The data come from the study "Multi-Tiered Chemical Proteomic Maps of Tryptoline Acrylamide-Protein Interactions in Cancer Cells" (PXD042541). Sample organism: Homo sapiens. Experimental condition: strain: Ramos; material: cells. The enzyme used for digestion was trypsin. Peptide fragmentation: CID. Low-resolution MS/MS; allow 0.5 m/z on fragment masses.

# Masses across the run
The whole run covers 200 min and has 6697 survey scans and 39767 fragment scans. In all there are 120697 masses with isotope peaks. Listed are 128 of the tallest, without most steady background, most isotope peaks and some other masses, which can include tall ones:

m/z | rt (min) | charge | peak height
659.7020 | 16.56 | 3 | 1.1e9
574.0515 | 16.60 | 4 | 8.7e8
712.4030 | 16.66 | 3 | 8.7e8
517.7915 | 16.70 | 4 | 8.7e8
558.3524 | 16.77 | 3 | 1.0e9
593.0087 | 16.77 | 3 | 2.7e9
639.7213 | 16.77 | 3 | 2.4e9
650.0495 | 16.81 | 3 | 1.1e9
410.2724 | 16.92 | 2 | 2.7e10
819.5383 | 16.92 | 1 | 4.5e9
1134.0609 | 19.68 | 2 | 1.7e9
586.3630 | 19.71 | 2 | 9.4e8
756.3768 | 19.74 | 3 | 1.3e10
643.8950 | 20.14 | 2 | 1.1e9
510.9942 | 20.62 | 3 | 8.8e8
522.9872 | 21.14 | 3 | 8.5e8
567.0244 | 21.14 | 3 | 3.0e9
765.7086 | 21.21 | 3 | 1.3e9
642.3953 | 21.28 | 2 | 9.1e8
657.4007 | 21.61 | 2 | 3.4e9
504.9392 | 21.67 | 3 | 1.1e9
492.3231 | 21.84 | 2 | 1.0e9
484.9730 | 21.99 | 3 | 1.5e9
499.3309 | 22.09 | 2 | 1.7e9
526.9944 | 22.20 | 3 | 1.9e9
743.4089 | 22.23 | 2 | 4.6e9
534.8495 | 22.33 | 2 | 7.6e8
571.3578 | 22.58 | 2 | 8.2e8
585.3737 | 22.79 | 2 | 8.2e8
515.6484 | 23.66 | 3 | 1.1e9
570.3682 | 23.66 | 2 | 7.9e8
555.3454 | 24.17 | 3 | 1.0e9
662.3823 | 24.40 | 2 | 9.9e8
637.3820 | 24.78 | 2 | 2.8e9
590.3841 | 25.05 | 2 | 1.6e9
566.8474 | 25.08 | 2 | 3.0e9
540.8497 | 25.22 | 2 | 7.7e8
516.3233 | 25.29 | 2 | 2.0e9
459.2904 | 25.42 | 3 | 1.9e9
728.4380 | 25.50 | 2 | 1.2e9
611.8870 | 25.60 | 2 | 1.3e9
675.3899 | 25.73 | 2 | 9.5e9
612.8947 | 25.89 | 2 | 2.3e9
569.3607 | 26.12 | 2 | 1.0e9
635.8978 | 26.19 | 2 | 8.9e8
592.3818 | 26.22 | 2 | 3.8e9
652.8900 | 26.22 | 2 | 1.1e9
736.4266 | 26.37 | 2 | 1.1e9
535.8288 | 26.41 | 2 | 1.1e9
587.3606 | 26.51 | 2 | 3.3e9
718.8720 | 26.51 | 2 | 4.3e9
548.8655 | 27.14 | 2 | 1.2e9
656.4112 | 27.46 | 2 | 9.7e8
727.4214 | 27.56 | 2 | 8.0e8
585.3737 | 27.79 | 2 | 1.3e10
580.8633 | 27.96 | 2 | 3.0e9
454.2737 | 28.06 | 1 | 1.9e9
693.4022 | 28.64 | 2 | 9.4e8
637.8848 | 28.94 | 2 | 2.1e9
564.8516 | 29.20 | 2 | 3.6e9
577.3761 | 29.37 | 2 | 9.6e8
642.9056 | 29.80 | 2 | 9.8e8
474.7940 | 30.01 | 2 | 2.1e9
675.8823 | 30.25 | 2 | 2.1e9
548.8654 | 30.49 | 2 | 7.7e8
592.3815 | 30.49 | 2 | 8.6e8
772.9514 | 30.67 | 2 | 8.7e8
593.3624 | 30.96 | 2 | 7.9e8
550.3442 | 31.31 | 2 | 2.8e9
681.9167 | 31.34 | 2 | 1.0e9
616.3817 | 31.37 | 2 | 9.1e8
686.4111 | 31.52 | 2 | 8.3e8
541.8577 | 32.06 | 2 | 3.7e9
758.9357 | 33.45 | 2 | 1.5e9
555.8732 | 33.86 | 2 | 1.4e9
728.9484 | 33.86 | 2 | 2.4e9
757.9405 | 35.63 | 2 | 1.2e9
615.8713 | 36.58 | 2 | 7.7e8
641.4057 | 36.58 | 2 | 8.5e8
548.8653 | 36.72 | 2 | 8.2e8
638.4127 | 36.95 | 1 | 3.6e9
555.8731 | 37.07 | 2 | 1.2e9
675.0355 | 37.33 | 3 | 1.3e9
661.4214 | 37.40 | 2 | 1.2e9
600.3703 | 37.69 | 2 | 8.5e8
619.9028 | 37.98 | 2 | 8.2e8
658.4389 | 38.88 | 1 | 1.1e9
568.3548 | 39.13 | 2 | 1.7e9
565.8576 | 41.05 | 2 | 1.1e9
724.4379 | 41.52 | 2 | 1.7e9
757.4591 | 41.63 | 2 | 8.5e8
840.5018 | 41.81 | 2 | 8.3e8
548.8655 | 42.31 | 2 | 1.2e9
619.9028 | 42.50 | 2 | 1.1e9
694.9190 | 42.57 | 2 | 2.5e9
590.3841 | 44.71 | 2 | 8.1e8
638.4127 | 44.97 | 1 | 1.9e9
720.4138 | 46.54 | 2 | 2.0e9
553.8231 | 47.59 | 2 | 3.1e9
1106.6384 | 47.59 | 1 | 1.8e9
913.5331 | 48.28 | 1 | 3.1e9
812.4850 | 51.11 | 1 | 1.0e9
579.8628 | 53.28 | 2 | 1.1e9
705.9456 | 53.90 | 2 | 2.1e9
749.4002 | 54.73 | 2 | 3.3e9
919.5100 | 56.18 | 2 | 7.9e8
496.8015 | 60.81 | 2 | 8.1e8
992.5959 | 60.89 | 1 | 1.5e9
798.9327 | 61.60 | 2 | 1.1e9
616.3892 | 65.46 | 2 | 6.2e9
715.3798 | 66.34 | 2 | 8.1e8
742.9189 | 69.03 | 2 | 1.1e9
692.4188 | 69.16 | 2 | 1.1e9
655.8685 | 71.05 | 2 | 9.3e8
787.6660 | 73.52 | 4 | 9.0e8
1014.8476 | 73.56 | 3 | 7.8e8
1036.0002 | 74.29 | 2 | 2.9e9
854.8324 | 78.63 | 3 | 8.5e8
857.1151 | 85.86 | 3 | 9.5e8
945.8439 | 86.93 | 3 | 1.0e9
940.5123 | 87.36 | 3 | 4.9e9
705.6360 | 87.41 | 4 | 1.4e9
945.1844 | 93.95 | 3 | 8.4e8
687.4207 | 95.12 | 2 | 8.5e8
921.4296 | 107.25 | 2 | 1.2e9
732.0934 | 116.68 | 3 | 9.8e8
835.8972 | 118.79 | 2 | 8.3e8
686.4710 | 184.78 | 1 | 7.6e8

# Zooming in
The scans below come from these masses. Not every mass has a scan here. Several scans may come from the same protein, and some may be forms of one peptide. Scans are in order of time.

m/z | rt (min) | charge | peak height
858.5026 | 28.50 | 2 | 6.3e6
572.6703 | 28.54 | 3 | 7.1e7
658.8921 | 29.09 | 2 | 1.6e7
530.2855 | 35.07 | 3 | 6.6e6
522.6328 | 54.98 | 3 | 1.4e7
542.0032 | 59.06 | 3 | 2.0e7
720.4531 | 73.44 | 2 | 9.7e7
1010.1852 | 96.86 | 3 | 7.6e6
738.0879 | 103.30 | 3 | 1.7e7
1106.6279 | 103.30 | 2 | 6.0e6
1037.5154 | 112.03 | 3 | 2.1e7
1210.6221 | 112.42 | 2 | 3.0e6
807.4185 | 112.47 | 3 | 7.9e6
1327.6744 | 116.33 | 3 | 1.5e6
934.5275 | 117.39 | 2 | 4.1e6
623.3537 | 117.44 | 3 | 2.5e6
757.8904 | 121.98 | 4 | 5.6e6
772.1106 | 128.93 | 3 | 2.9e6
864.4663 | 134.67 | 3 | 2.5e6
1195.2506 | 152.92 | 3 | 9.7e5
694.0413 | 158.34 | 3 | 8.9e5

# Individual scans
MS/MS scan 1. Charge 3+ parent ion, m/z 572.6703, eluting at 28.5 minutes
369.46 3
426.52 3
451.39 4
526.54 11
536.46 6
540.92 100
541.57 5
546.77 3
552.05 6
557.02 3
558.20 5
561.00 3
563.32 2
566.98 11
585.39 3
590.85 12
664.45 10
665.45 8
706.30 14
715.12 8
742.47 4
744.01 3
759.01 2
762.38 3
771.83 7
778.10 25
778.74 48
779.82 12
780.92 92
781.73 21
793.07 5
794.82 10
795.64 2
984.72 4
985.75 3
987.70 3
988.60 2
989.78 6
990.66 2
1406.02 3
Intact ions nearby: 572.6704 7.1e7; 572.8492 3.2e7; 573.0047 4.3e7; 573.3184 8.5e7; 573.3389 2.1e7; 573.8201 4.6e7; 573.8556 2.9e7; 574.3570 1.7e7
Top hit: [TMTpro]-K[TMTpro]NAEEFTLR (secure, 99%)
Fragment assignments:
ion	m/z
b1^2	369.46
b2^2	426.52
b4^2	526.54
y4	536.46
precursor-H2O^3	566.98
b5^2	590.85
b6^2	664.45
b7-H2O^2	706.30
b7^2	715.12
b8^2	771.83

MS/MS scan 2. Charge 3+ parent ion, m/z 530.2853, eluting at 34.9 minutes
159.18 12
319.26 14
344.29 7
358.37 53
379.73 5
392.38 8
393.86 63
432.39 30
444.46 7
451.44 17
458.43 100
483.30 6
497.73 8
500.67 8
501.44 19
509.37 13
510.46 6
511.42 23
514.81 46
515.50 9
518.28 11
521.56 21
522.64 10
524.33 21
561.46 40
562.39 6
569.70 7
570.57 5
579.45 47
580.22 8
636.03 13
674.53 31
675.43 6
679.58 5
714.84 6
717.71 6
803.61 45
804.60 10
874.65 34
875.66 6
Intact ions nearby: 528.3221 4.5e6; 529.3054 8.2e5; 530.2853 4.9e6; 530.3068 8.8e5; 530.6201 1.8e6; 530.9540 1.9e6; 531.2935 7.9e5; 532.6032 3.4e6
Top hit: [TMTpro]-SHWAELEISGR (secure, 99%)
Fragment assignments:
ion	m/z
immonium W	159.18
y3	319.26
b3^2	358.37
b1	392.38
b4^2	393.86
y4	432.39
b5^2	458.43
a2	501.44
b2-H2O	511.42
b6^2	514.81
precursor-H2O^3	524.33
y5	561.46
y5 M+1	562.39
b7^2	579.45
b8^2	636.03
y6	674.53
y6 M+1	675.43
b9^2	679.58
y7	803.61
y7 M+1	804.60
y8	874.65
y8 M+1	875.66

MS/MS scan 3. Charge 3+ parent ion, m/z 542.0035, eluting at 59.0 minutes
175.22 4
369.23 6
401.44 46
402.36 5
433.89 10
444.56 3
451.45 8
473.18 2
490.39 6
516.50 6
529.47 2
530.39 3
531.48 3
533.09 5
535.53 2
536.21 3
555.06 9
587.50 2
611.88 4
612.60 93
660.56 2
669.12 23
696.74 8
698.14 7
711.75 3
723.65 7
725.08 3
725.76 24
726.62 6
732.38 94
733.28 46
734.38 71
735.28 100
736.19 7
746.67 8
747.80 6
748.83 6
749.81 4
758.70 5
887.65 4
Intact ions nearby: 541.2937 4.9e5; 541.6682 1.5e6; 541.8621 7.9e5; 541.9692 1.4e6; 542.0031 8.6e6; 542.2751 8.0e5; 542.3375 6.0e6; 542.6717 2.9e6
Top hit: [TMTpro]-K[TMTpro]EIEDLLR (secure, 99%)
Fragment assignments:
ion	m/z
y1	175.22
y3	401.44
y3 M+1	402.36
b2^2	433.89
y7^2	444.56
y4	516.50
b4^2	555.06
b5^2	612.60
b6^2	669.12
b7^2	725.76
y6	758.70
y7	887.65

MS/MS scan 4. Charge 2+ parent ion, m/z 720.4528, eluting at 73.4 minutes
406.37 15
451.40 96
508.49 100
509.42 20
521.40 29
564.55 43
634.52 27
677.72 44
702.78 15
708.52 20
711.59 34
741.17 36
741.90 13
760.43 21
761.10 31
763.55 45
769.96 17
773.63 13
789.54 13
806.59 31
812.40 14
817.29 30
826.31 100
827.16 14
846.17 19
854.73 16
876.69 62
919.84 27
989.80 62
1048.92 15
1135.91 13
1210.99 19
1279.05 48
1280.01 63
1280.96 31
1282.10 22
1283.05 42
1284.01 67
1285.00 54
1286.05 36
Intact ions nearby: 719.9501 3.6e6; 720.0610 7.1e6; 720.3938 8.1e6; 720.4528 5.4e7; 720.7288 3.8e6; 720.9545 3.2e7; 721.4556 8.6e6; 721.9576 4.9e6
Top hit: [TMTpro]-SELEILK[TMTpro] (uncertain, 60%); [TMTpro]-SELELLK[TMTpro] (outside chance, 35%)
Fragment assignments for the leading candidate:
ion	m/z
y1	451.40
b2	521.40
y2	564.55
b3	634.52
y3	677.72
precursor-H2O^2	711.59
b4	763.55
y4-NH3	789.54
y4	806.59
b5	876.69
y5	919.84
b6	989.80
y6	1048.92

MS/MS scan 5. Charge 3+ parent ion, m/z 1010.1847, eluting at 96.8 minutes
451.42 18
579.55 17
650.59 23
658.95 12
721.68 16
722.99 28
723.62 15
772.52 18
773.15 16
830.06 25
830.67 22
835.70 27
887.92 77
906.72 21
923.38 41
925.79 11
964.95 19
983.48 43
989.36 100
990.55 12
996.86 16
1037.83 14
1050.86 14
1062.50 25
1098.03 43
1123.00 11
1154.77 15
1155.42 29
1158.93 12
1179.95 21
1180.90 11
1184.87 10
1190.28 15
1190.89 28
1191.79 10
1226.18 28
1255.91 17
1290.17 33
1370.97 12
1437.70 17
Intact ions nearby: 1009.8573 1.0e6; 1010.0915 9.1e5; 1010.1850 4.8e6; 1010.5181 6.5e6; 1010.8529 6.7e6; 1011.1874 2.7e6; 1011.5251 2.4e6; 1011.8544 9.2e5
Top hit: [TMTpro]-ILQEYVEHQVDDAM[Oxidation]MANAAQK[TMTpro] (favoured, 80%); [TMTpro]-ILQEYVEHQVDDAMM[Oxidation]ANAAQK[TMTpro] (outside chance, 20%)
Fragment assignments for the leading candidate:
ion	m/z
y1	451.42
y2	579.55
y3	650.59
b8^2	658.95
y4	721.68
b9^2	722.99
b10^2	772.52
b11^2	830.06
y5	835.70
b12^2	887.92
y6	906.72
b13^2	923.38
y14^2	925.79
b14^2	996.86
y7	1037.83
b6	1050.86
b15^2	1062.50
b17^2	1154.77
b7	1179.95
b7 M+1	1180.90
y8	1184.87
b18^2	1190.28
y9	1255.91
y10	1370.97

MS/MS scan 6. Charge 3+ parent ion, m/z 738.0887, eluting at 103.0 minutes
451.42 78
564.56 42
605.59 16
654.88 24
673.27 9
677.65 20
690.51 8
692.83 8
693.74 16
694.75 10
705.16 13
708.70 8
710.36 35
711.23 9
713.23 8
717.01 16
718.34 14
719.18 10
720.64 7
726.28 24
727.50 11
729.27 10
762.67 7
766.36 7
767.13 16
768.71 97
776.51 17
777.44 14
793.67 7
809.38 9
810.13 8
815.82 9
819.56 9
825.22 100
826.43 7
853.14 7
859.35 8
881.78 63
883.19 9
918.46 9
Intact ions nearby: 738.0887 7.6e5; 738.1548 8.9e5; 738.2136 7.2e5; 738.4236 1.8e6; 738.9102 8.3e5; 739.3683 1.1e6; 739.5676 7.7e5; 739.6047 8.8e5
Top hit: [TMTpro]-AVASC[Carbamidomethyl]SEEAVQVLLK[TMTpro] (probable, 90%)
Fragment assignments:
ion	m/z
y1	451.42
y2	564.56
b9^2 or a4	605.59
b10^2	654.88
y3	677.65
b12^2	768.71
y4	776.51
b5	793.67
b13^2	825.22
b14^2	881.78

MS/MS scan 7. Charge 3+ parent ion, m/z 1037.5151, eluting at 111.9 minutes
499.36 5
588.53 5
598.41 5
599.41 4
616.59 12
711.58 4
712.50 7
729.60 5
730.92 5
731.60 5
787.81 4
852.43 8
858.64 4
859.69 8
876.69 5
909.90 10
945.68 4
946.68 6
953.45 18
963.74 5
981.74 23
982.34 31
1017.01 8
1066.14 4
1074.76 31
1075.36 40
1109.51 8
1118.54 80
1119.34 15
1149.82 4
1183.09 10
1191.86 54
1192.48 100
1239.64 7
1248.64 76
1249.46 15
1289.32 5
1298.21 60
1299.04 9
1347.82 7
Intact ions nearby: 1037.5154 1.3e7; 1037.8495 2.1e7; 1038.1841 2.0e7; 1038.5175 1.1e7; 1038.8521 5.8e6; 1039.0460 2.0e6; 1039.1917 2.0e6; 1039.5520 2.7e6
Top hit: NTDSVVIFSGEGSDELTQGYIYFHK[TMTpro] (probable, 90%)
Fragment assignments:
ion	m/z
b5-H2O	499.36
y2	588.53
b6-H2O	598.41
y7^2	616.59
b7-NH3	712.50
y9^2	730.92
y12^2	909.90
y13^2	953.45
y14^2	981.74
y16^2	1074.76
y17-NH3^2 or y17-H2O^2	1109.51
y17^2	1118.54
y18^2	1191.86

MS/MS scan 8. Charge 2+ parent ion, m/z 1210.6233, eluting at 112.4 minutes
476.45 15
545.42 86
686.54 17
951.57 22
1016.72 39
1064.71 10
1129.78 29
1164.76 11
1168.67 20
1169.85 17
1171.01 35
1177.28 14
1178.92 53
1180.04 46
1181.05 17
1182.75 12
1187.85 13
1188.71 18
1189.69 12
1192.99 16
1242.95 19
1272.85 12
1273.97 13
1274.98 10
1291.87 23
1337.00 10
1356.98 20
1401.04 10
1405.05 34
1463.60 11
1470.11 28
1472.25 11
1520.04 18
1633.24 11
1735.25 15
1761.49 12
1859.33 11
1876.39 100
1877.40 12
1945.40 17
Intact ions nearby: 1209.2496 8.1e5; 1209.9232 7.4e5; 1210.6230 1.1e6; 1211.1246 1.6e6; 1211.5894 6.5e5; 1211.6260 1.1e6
Top hit: [TMTpro]-GNPLSQDILNLYQDPDGTR (secure, 99%)
Fragment assignments:
ion	m/z
b2	476.45
y5	545.42
b4	686.54
y8	951.57
b7	1016.72
y9	1064.71
b8	1129.78
y10	1178.92
y10 M+1	1180.04
b9	1242.95
y11-H2O	1273.97
y11-H2O M+1	1274.98
y11	1291.87
b10	1356.98
y12	1405.05
b11	1470.11
y13	1520.04
b12	1633.24
y15	1735.25
b14-NH3	1859.33
b14	1876.39
b14 M+1	1877.40
y17 or a15	1945.40

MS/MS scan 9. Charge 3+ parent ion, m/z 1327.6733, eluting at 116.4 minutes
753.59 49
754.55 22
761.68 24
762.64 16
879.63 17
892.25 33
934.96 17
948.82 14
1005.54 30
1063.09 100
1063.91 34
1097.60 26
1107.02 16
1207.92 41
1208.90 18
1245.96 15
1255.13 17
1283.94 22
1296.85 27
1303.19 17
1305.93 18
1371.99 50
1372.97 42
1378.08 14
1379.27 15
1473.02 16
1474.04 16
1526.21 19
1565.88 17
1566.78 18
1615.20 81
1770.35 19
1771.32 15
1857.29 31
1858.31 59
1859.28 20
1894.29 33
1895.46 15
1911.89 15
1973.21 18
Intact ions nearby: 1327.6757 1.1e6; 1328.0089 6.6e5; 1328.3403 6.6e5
Top hit: [TMTpro]-SQEMVTGGILGPGN[Deamidated]HLLDSPSLTPGEYGDSPVPTPR (favoured, 70%)
Fragment assignments:
ion	m/z
y7	753.59
y7 M+1	754.55
b5	879.63
b18^2	1063.09
b19^2	1107.02
b9	1207.92
b9 M+1	1208.90
b23-H2O^2	1296.85
b23^2	1305.93
y13	1371.99
y13 M+1	1372.97
b11	1378.08
y14	1473.02
y14 M+1	1474.04
b29^2	1615.20
y17	1770.35
y17 M+1	1771.32
y18	1857.29

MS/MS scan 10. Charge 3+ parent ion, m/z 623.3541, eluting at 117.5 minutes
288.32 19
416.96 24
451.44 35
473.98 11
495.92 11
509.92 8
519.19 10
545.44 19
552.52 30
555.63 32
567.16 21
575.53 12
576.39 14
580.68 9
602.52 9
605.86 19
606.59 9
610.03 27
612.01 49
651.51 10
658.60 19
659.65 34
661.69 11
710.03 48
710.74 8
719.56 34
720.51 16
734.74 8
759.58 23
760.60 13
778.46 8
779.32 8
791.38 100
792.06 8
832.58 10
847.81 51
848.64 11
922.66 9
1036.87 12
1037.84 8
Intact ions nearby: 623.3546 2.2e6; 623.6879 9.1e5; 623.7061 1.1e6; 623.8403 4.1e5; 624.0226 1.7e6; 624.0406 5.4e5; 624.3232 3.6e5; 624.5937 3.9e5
Top hit: [TMTpro]-ESVVINYTEQLLR (secure, 99%)
Fragment assignments:
ion	m/z
y2	288.32
b6^2	473.98
y8-H2O^2	509.92
y8^2	519.19
b7^2	555.63
y9^2	575.53
b3-H2O	602.52
b8^2	605.86
y5	658.60
b9-H2O^2	661.69
b4	719.56
b4 M+1	720.51
b10^2	734.74
y6	759.58
y6 M+1	760.60
b11^2	791.38
b5	832.58
b12^2	847.81
y7	922.66

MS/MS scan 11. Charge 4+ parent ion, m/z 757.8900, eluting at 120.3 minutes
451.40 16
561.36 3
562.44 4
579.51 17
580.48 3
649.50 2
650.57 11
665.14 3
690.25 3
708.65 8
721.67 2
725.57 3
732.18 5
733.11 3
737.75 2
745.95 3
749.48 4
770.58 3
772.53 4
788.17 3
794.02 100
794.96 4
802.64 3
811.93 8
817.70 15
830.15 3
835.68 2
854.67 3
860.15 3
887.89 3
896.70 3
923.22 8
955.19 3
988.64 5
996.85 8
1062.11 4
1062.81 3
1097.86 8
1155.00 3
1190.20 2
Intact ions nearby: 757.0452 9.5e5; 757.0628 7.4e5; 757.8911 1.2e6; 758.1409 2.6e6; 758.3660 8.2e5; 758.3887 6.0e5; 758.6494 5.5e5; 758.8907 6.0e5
Top hit: [TMTpro]-ILQEYVEHQVDDAMM[Oxidation]ANAAQK[TMTpro] (uncertain, 60%); [TMTpro]-ILQEYVEHQVDDAM[Oxidation]MANAAQK[TMTpro] (outside chance, 35%)
Fragment assignments for the leading candidate:
ion	m/z
y1	451.40
y2-NH3	562.44
y2	579.51
y2 M+1	580.48
y3	650.57
y4	721.67
b4-H2O	770.58
b10^2	772.53
b18^3	794.02
y5-H2O	817.70
b11^2	830.15
y5	835.68
b13^2	923.22
b14^2	988.64
b15^2	1062.11
b16^2	1097.86
b18^2	1190.20

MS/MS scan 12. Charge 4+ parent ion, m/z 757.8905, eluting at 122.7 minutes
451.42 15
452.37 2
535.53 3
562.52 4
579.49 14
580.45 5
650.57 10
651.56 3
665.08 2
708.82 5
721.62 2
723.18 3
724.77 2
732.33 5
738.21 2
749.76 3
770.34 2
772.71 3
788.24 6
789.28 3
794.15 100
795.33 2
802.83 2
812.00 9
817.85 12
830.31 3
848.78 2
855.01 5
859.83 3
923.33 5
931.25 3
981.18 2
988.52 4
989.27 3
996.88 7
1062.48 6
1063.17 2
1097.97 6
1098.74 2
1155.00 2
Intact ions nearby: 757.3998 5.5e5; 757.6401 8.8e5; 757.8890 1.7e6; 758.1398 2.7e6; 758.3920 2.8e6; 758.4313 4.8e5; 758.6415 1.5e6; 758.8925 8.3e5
Top hit: [TMTpro]-ILQEYVEHQVDDAMM[Oxidation]ANAAQK[TMTpro] (favoured, 65%); [TMTpro]-ILQEYVEHQVDDAM[Oxidation]MANAAQK[TMTpro] (outside chance, 30%)
Fragment assignments for the leading candidate:
ion	m/z
y1	451.42
y1 M+1	452.37
y2-NH3	562.52
y2	579.49
y2 M+1	580.45
y3	650.57
y3 M+1	651.56
y4	721.62
b10^2	772.71
b18^3	794.15
b11^2	830.31
b13^2	923.33
b14^2	988.52

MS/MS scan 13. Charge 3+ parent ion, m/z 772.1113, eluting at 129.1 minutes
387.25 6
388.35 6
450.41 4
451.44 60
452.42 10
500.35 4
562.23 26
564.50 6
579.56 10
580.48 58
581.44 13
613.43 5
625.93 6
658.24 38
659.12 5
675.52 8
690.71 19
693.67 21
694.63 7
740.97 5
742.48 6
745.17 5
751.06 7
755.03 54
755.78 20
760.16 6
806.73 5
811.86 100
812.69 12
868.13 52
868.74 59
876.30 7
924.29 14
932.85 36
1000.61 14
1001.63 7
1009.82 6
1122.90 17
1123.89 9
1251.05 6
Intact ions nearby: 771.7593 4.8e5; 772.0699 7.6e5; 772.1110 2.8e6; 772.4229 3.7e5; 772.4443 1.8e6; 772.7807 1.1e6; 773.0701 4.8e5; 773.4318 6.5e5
Top hit: [TMTpro]-TSQFQLIQEELLEK[TMTpro] (secure, 99%)
Fragment assignments:
ion	m/z
y1	451.44
y1 M+1	452.42
b7^2	562.23
y2	580.48
y2 M+1	581.44
b8^2	625.93
y3-H2O	675.52
b9^2	690.71
y3	693.67
y3 M+1	694.63
b10^2	755.03
y4	806.73
b11^2	811.86
b12^2	868.13
b13^2	932.85
b6	1009.82
b7	1122.90
b7 M+1	1123.89
b8	1251.05

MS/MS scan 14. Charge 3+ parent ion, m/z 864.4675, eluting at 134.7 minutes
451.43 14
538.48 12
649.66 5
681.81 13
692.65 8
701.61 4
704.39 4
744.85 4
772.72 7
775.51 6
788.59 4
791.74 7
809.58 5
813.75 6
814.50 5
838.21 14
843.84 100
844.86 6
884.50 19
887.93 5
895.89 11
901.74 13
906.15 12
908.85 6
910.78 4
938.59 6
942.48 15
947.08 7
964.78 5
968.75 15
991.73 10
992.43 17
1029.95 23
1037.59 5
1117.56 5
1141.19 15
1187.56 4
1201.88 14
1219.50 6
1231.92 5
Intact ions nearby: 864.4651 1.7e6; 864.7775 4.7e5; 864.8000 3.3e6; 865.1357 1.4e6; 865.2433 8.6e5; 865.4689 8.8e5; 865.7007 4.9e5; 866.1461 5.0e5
Top hit: [TMTpro]-EPLRM[Oxidation]DLADLLTQNPELFR (probable, 90%)
Fragment assignments:
ion	m/z
b9^2 or y17-H2O^3	681.81
y6	775.51
y9	1117.56

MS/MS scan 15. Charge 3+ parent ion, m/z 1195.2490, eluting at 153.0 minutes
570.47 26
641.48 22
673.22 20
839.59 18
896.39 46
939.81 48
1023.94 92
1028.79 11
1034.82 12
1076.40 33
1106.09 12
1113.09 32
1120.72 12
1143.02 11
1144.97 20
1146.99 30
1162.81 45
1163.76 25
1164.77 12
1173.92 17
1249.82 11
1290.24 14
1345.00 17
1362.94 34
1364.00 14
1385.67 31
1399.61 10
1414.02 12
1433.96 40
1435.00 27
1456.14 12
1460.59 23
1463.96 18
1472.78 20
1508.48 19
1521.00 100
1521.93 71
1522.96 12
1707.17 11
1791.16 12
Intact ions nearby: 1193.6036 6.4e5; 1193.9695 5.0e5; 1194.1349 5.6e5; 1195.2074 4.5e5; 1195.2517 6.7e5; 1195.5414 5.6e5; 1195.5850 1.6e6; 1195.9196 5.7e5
Top hit: [TMTpro]-ITEWSLQSLGEELSSVSPSENSDYAPNPSR (probable, 90%)
Fragment assignments:
ion	m/z
y5	570.47
y6	641.48
b12^2	839.59
b13^2	896.39
b14^2	939.81
b16-H2O^2	1023.94
b6	1034.82
b17^2	1076.40
y10	1120.72
b7	1162.81
b7 M+1	1163.76
b8	1249.82
b9	1362.94
b9 M+1	1364.00
y13	1433.96
y13 M+1	1435.00
y14 or a11	1521.00
b13	1791.16

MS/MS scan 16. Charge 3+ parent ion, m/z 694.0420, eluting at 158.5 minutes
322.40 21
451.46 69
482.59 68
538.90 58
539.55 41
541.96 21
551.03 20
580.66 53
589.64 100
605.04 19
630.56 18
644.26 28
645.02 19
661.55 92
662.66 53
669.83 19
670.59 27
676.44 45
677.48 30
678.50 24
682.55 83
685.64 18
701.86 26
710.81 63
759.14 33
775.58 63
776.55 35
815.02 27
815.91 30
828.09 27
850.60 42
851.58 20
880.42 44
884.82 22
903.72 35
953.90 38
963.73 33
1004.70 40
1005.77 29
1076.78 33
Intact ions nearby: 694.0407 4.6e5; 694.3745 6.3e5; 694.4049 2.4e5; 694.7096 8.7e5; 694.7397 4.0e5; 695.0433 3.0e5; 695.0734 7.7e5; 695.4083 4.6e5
Top hit: [TMTpro]-MDLADLLTQNPELFR (secure, 99%)
Fragment assignments:
ion	m/z
y2	322.40
b7^2	538.90
b8-H2O^2	580.66
b8^2	589.64
y5	661.55
y5 M+1	662.66
b10^2	710.81
b11^2	759.14
y6	775.58
y6 M+1	776.55
b5	850.60
b5 M+1	851.58
b13^2	880.42
y7	903.72
b14^2	953.90
b6	963.73
y8	1004.70
y8 M+1	1005.77
b7	1076.78

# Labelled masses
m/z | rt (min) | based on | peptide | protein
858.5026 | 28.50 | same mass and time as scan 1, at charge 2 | [TMTpro]-K[TMTpro]NAEEFTLR | UBE2L6
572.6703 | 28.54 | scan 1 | [TMTpro]-K[TMTpro]NAEEFTLR | UBE2L6
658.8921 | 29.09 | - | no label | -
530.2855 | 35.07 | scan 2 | [TMTpro]-SHWAELEISGR | CNOT6L
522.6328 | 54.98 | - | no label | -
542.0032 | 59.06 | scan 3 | [TMTpro]-K[TMTpro]EIEDLLR | CHD8 (or a close relative)
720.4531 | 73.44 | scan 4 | [TMTpro]-SELEILK[TMTpro] (I or L uncertain) | CCDC18 (or a close relative)
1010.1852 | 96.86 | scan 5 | [TMTpro]-ILQEYVEHQVDDAM[Oxidation]MANAAQK[TMTpro] (site uncertain) | ASNS
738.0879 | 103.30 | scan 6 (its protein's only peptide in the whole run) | [TMTpro]-AVASC[Carbamidomethyl]SEEAVQVLLK[TMTpro] | ANKRD28 (rests on one peptide)
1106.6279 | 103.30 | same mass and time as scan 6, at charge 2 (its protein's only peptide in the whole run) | [TMTpro]-AVASC[Carbamidomethyl]SEEAVQVLLK[TMTpro] | ANKRD28 (rests on one peptide)
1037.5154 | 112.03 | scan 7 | NTDSVVIFSGEGSDELTQGYIYFHK[TMTpro] | ASNS
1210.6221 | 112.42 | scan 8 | [TMTpro]-GNPLSQDILNLYQDPDGTR | CNOT6L
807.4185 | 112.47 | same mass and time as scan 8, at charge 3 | [TMTpro]-GNPLSQDILNLYQDPDGTR | CNOT6L
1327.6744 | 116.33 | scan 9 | [TMTpro]-SQEMVTGGILGPGN[Deamidated]HLLDSPSLTPGEYGDSPVPTPR (uncertain) | CHD8, if the peptide is right
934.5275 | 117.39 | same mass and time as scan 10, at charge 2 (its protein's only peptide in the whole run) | [TMTpro]-ESVVINYTEQLLR | MAP3K1 (rests on one peptide)
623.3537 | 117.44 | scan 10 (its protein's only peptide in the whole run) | [TMTpro]-ESVVINYTEQLLR | MAP3K1 (rests on one peptide)
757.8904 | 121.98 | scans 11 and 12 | [TMTpro]-ILQEYVEHQVDDAMM[Oxidation]ANAAQK[TMTpro] (site uncertain) | ASNS
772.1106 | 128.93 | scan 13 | [TMTpro]-TSQFQLIQEELLEK[TMTpro] | CCDC18
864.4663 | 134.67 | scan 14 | [TMTpro]-EPLRM[Oxidation]DLADLLTQNPELFR | UBE2L6
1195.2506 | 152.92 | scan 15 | [TMTpro]-ITEWSLQSLGEELSSVSPSENSDYAPNPSR | CCDC18
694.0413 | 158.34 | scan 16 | [TMTpro]-MDLADLLTQNPELFR | UBE2L6

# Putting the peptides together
- Scans 1, 14 and 16: 3 peptides of Ubiquitin/ISG15-conjugating enzyme E2 L6 (UBE2L6, O14933). These scans cover residues 119-146 of its 153 residues.
- Scans 2 and 8: 2 peptides of CCR4-NOT transcription complex subunit 6-like (CNOT6L, Q96LI5). These scans cover residues 34-44 and 134-152 of its 555 residues.
- Scans 4, 13 and 15: 3 peptides of Coiled-coil domain-containing protein 18 (CCDC18, Q5T9S5). These scans cover residues 31-60, 296-302 and 549-562 of its 1454 residues. 1 of the peptides could also come from a close relative.
- Scans 5, 7, 11 and 12: 2 peptides of Asparagine synthetase [glutamine-hydrolyzing] (ASNS, P08243). These scans cover residues 355-379 and 484-504 of its 561 residues.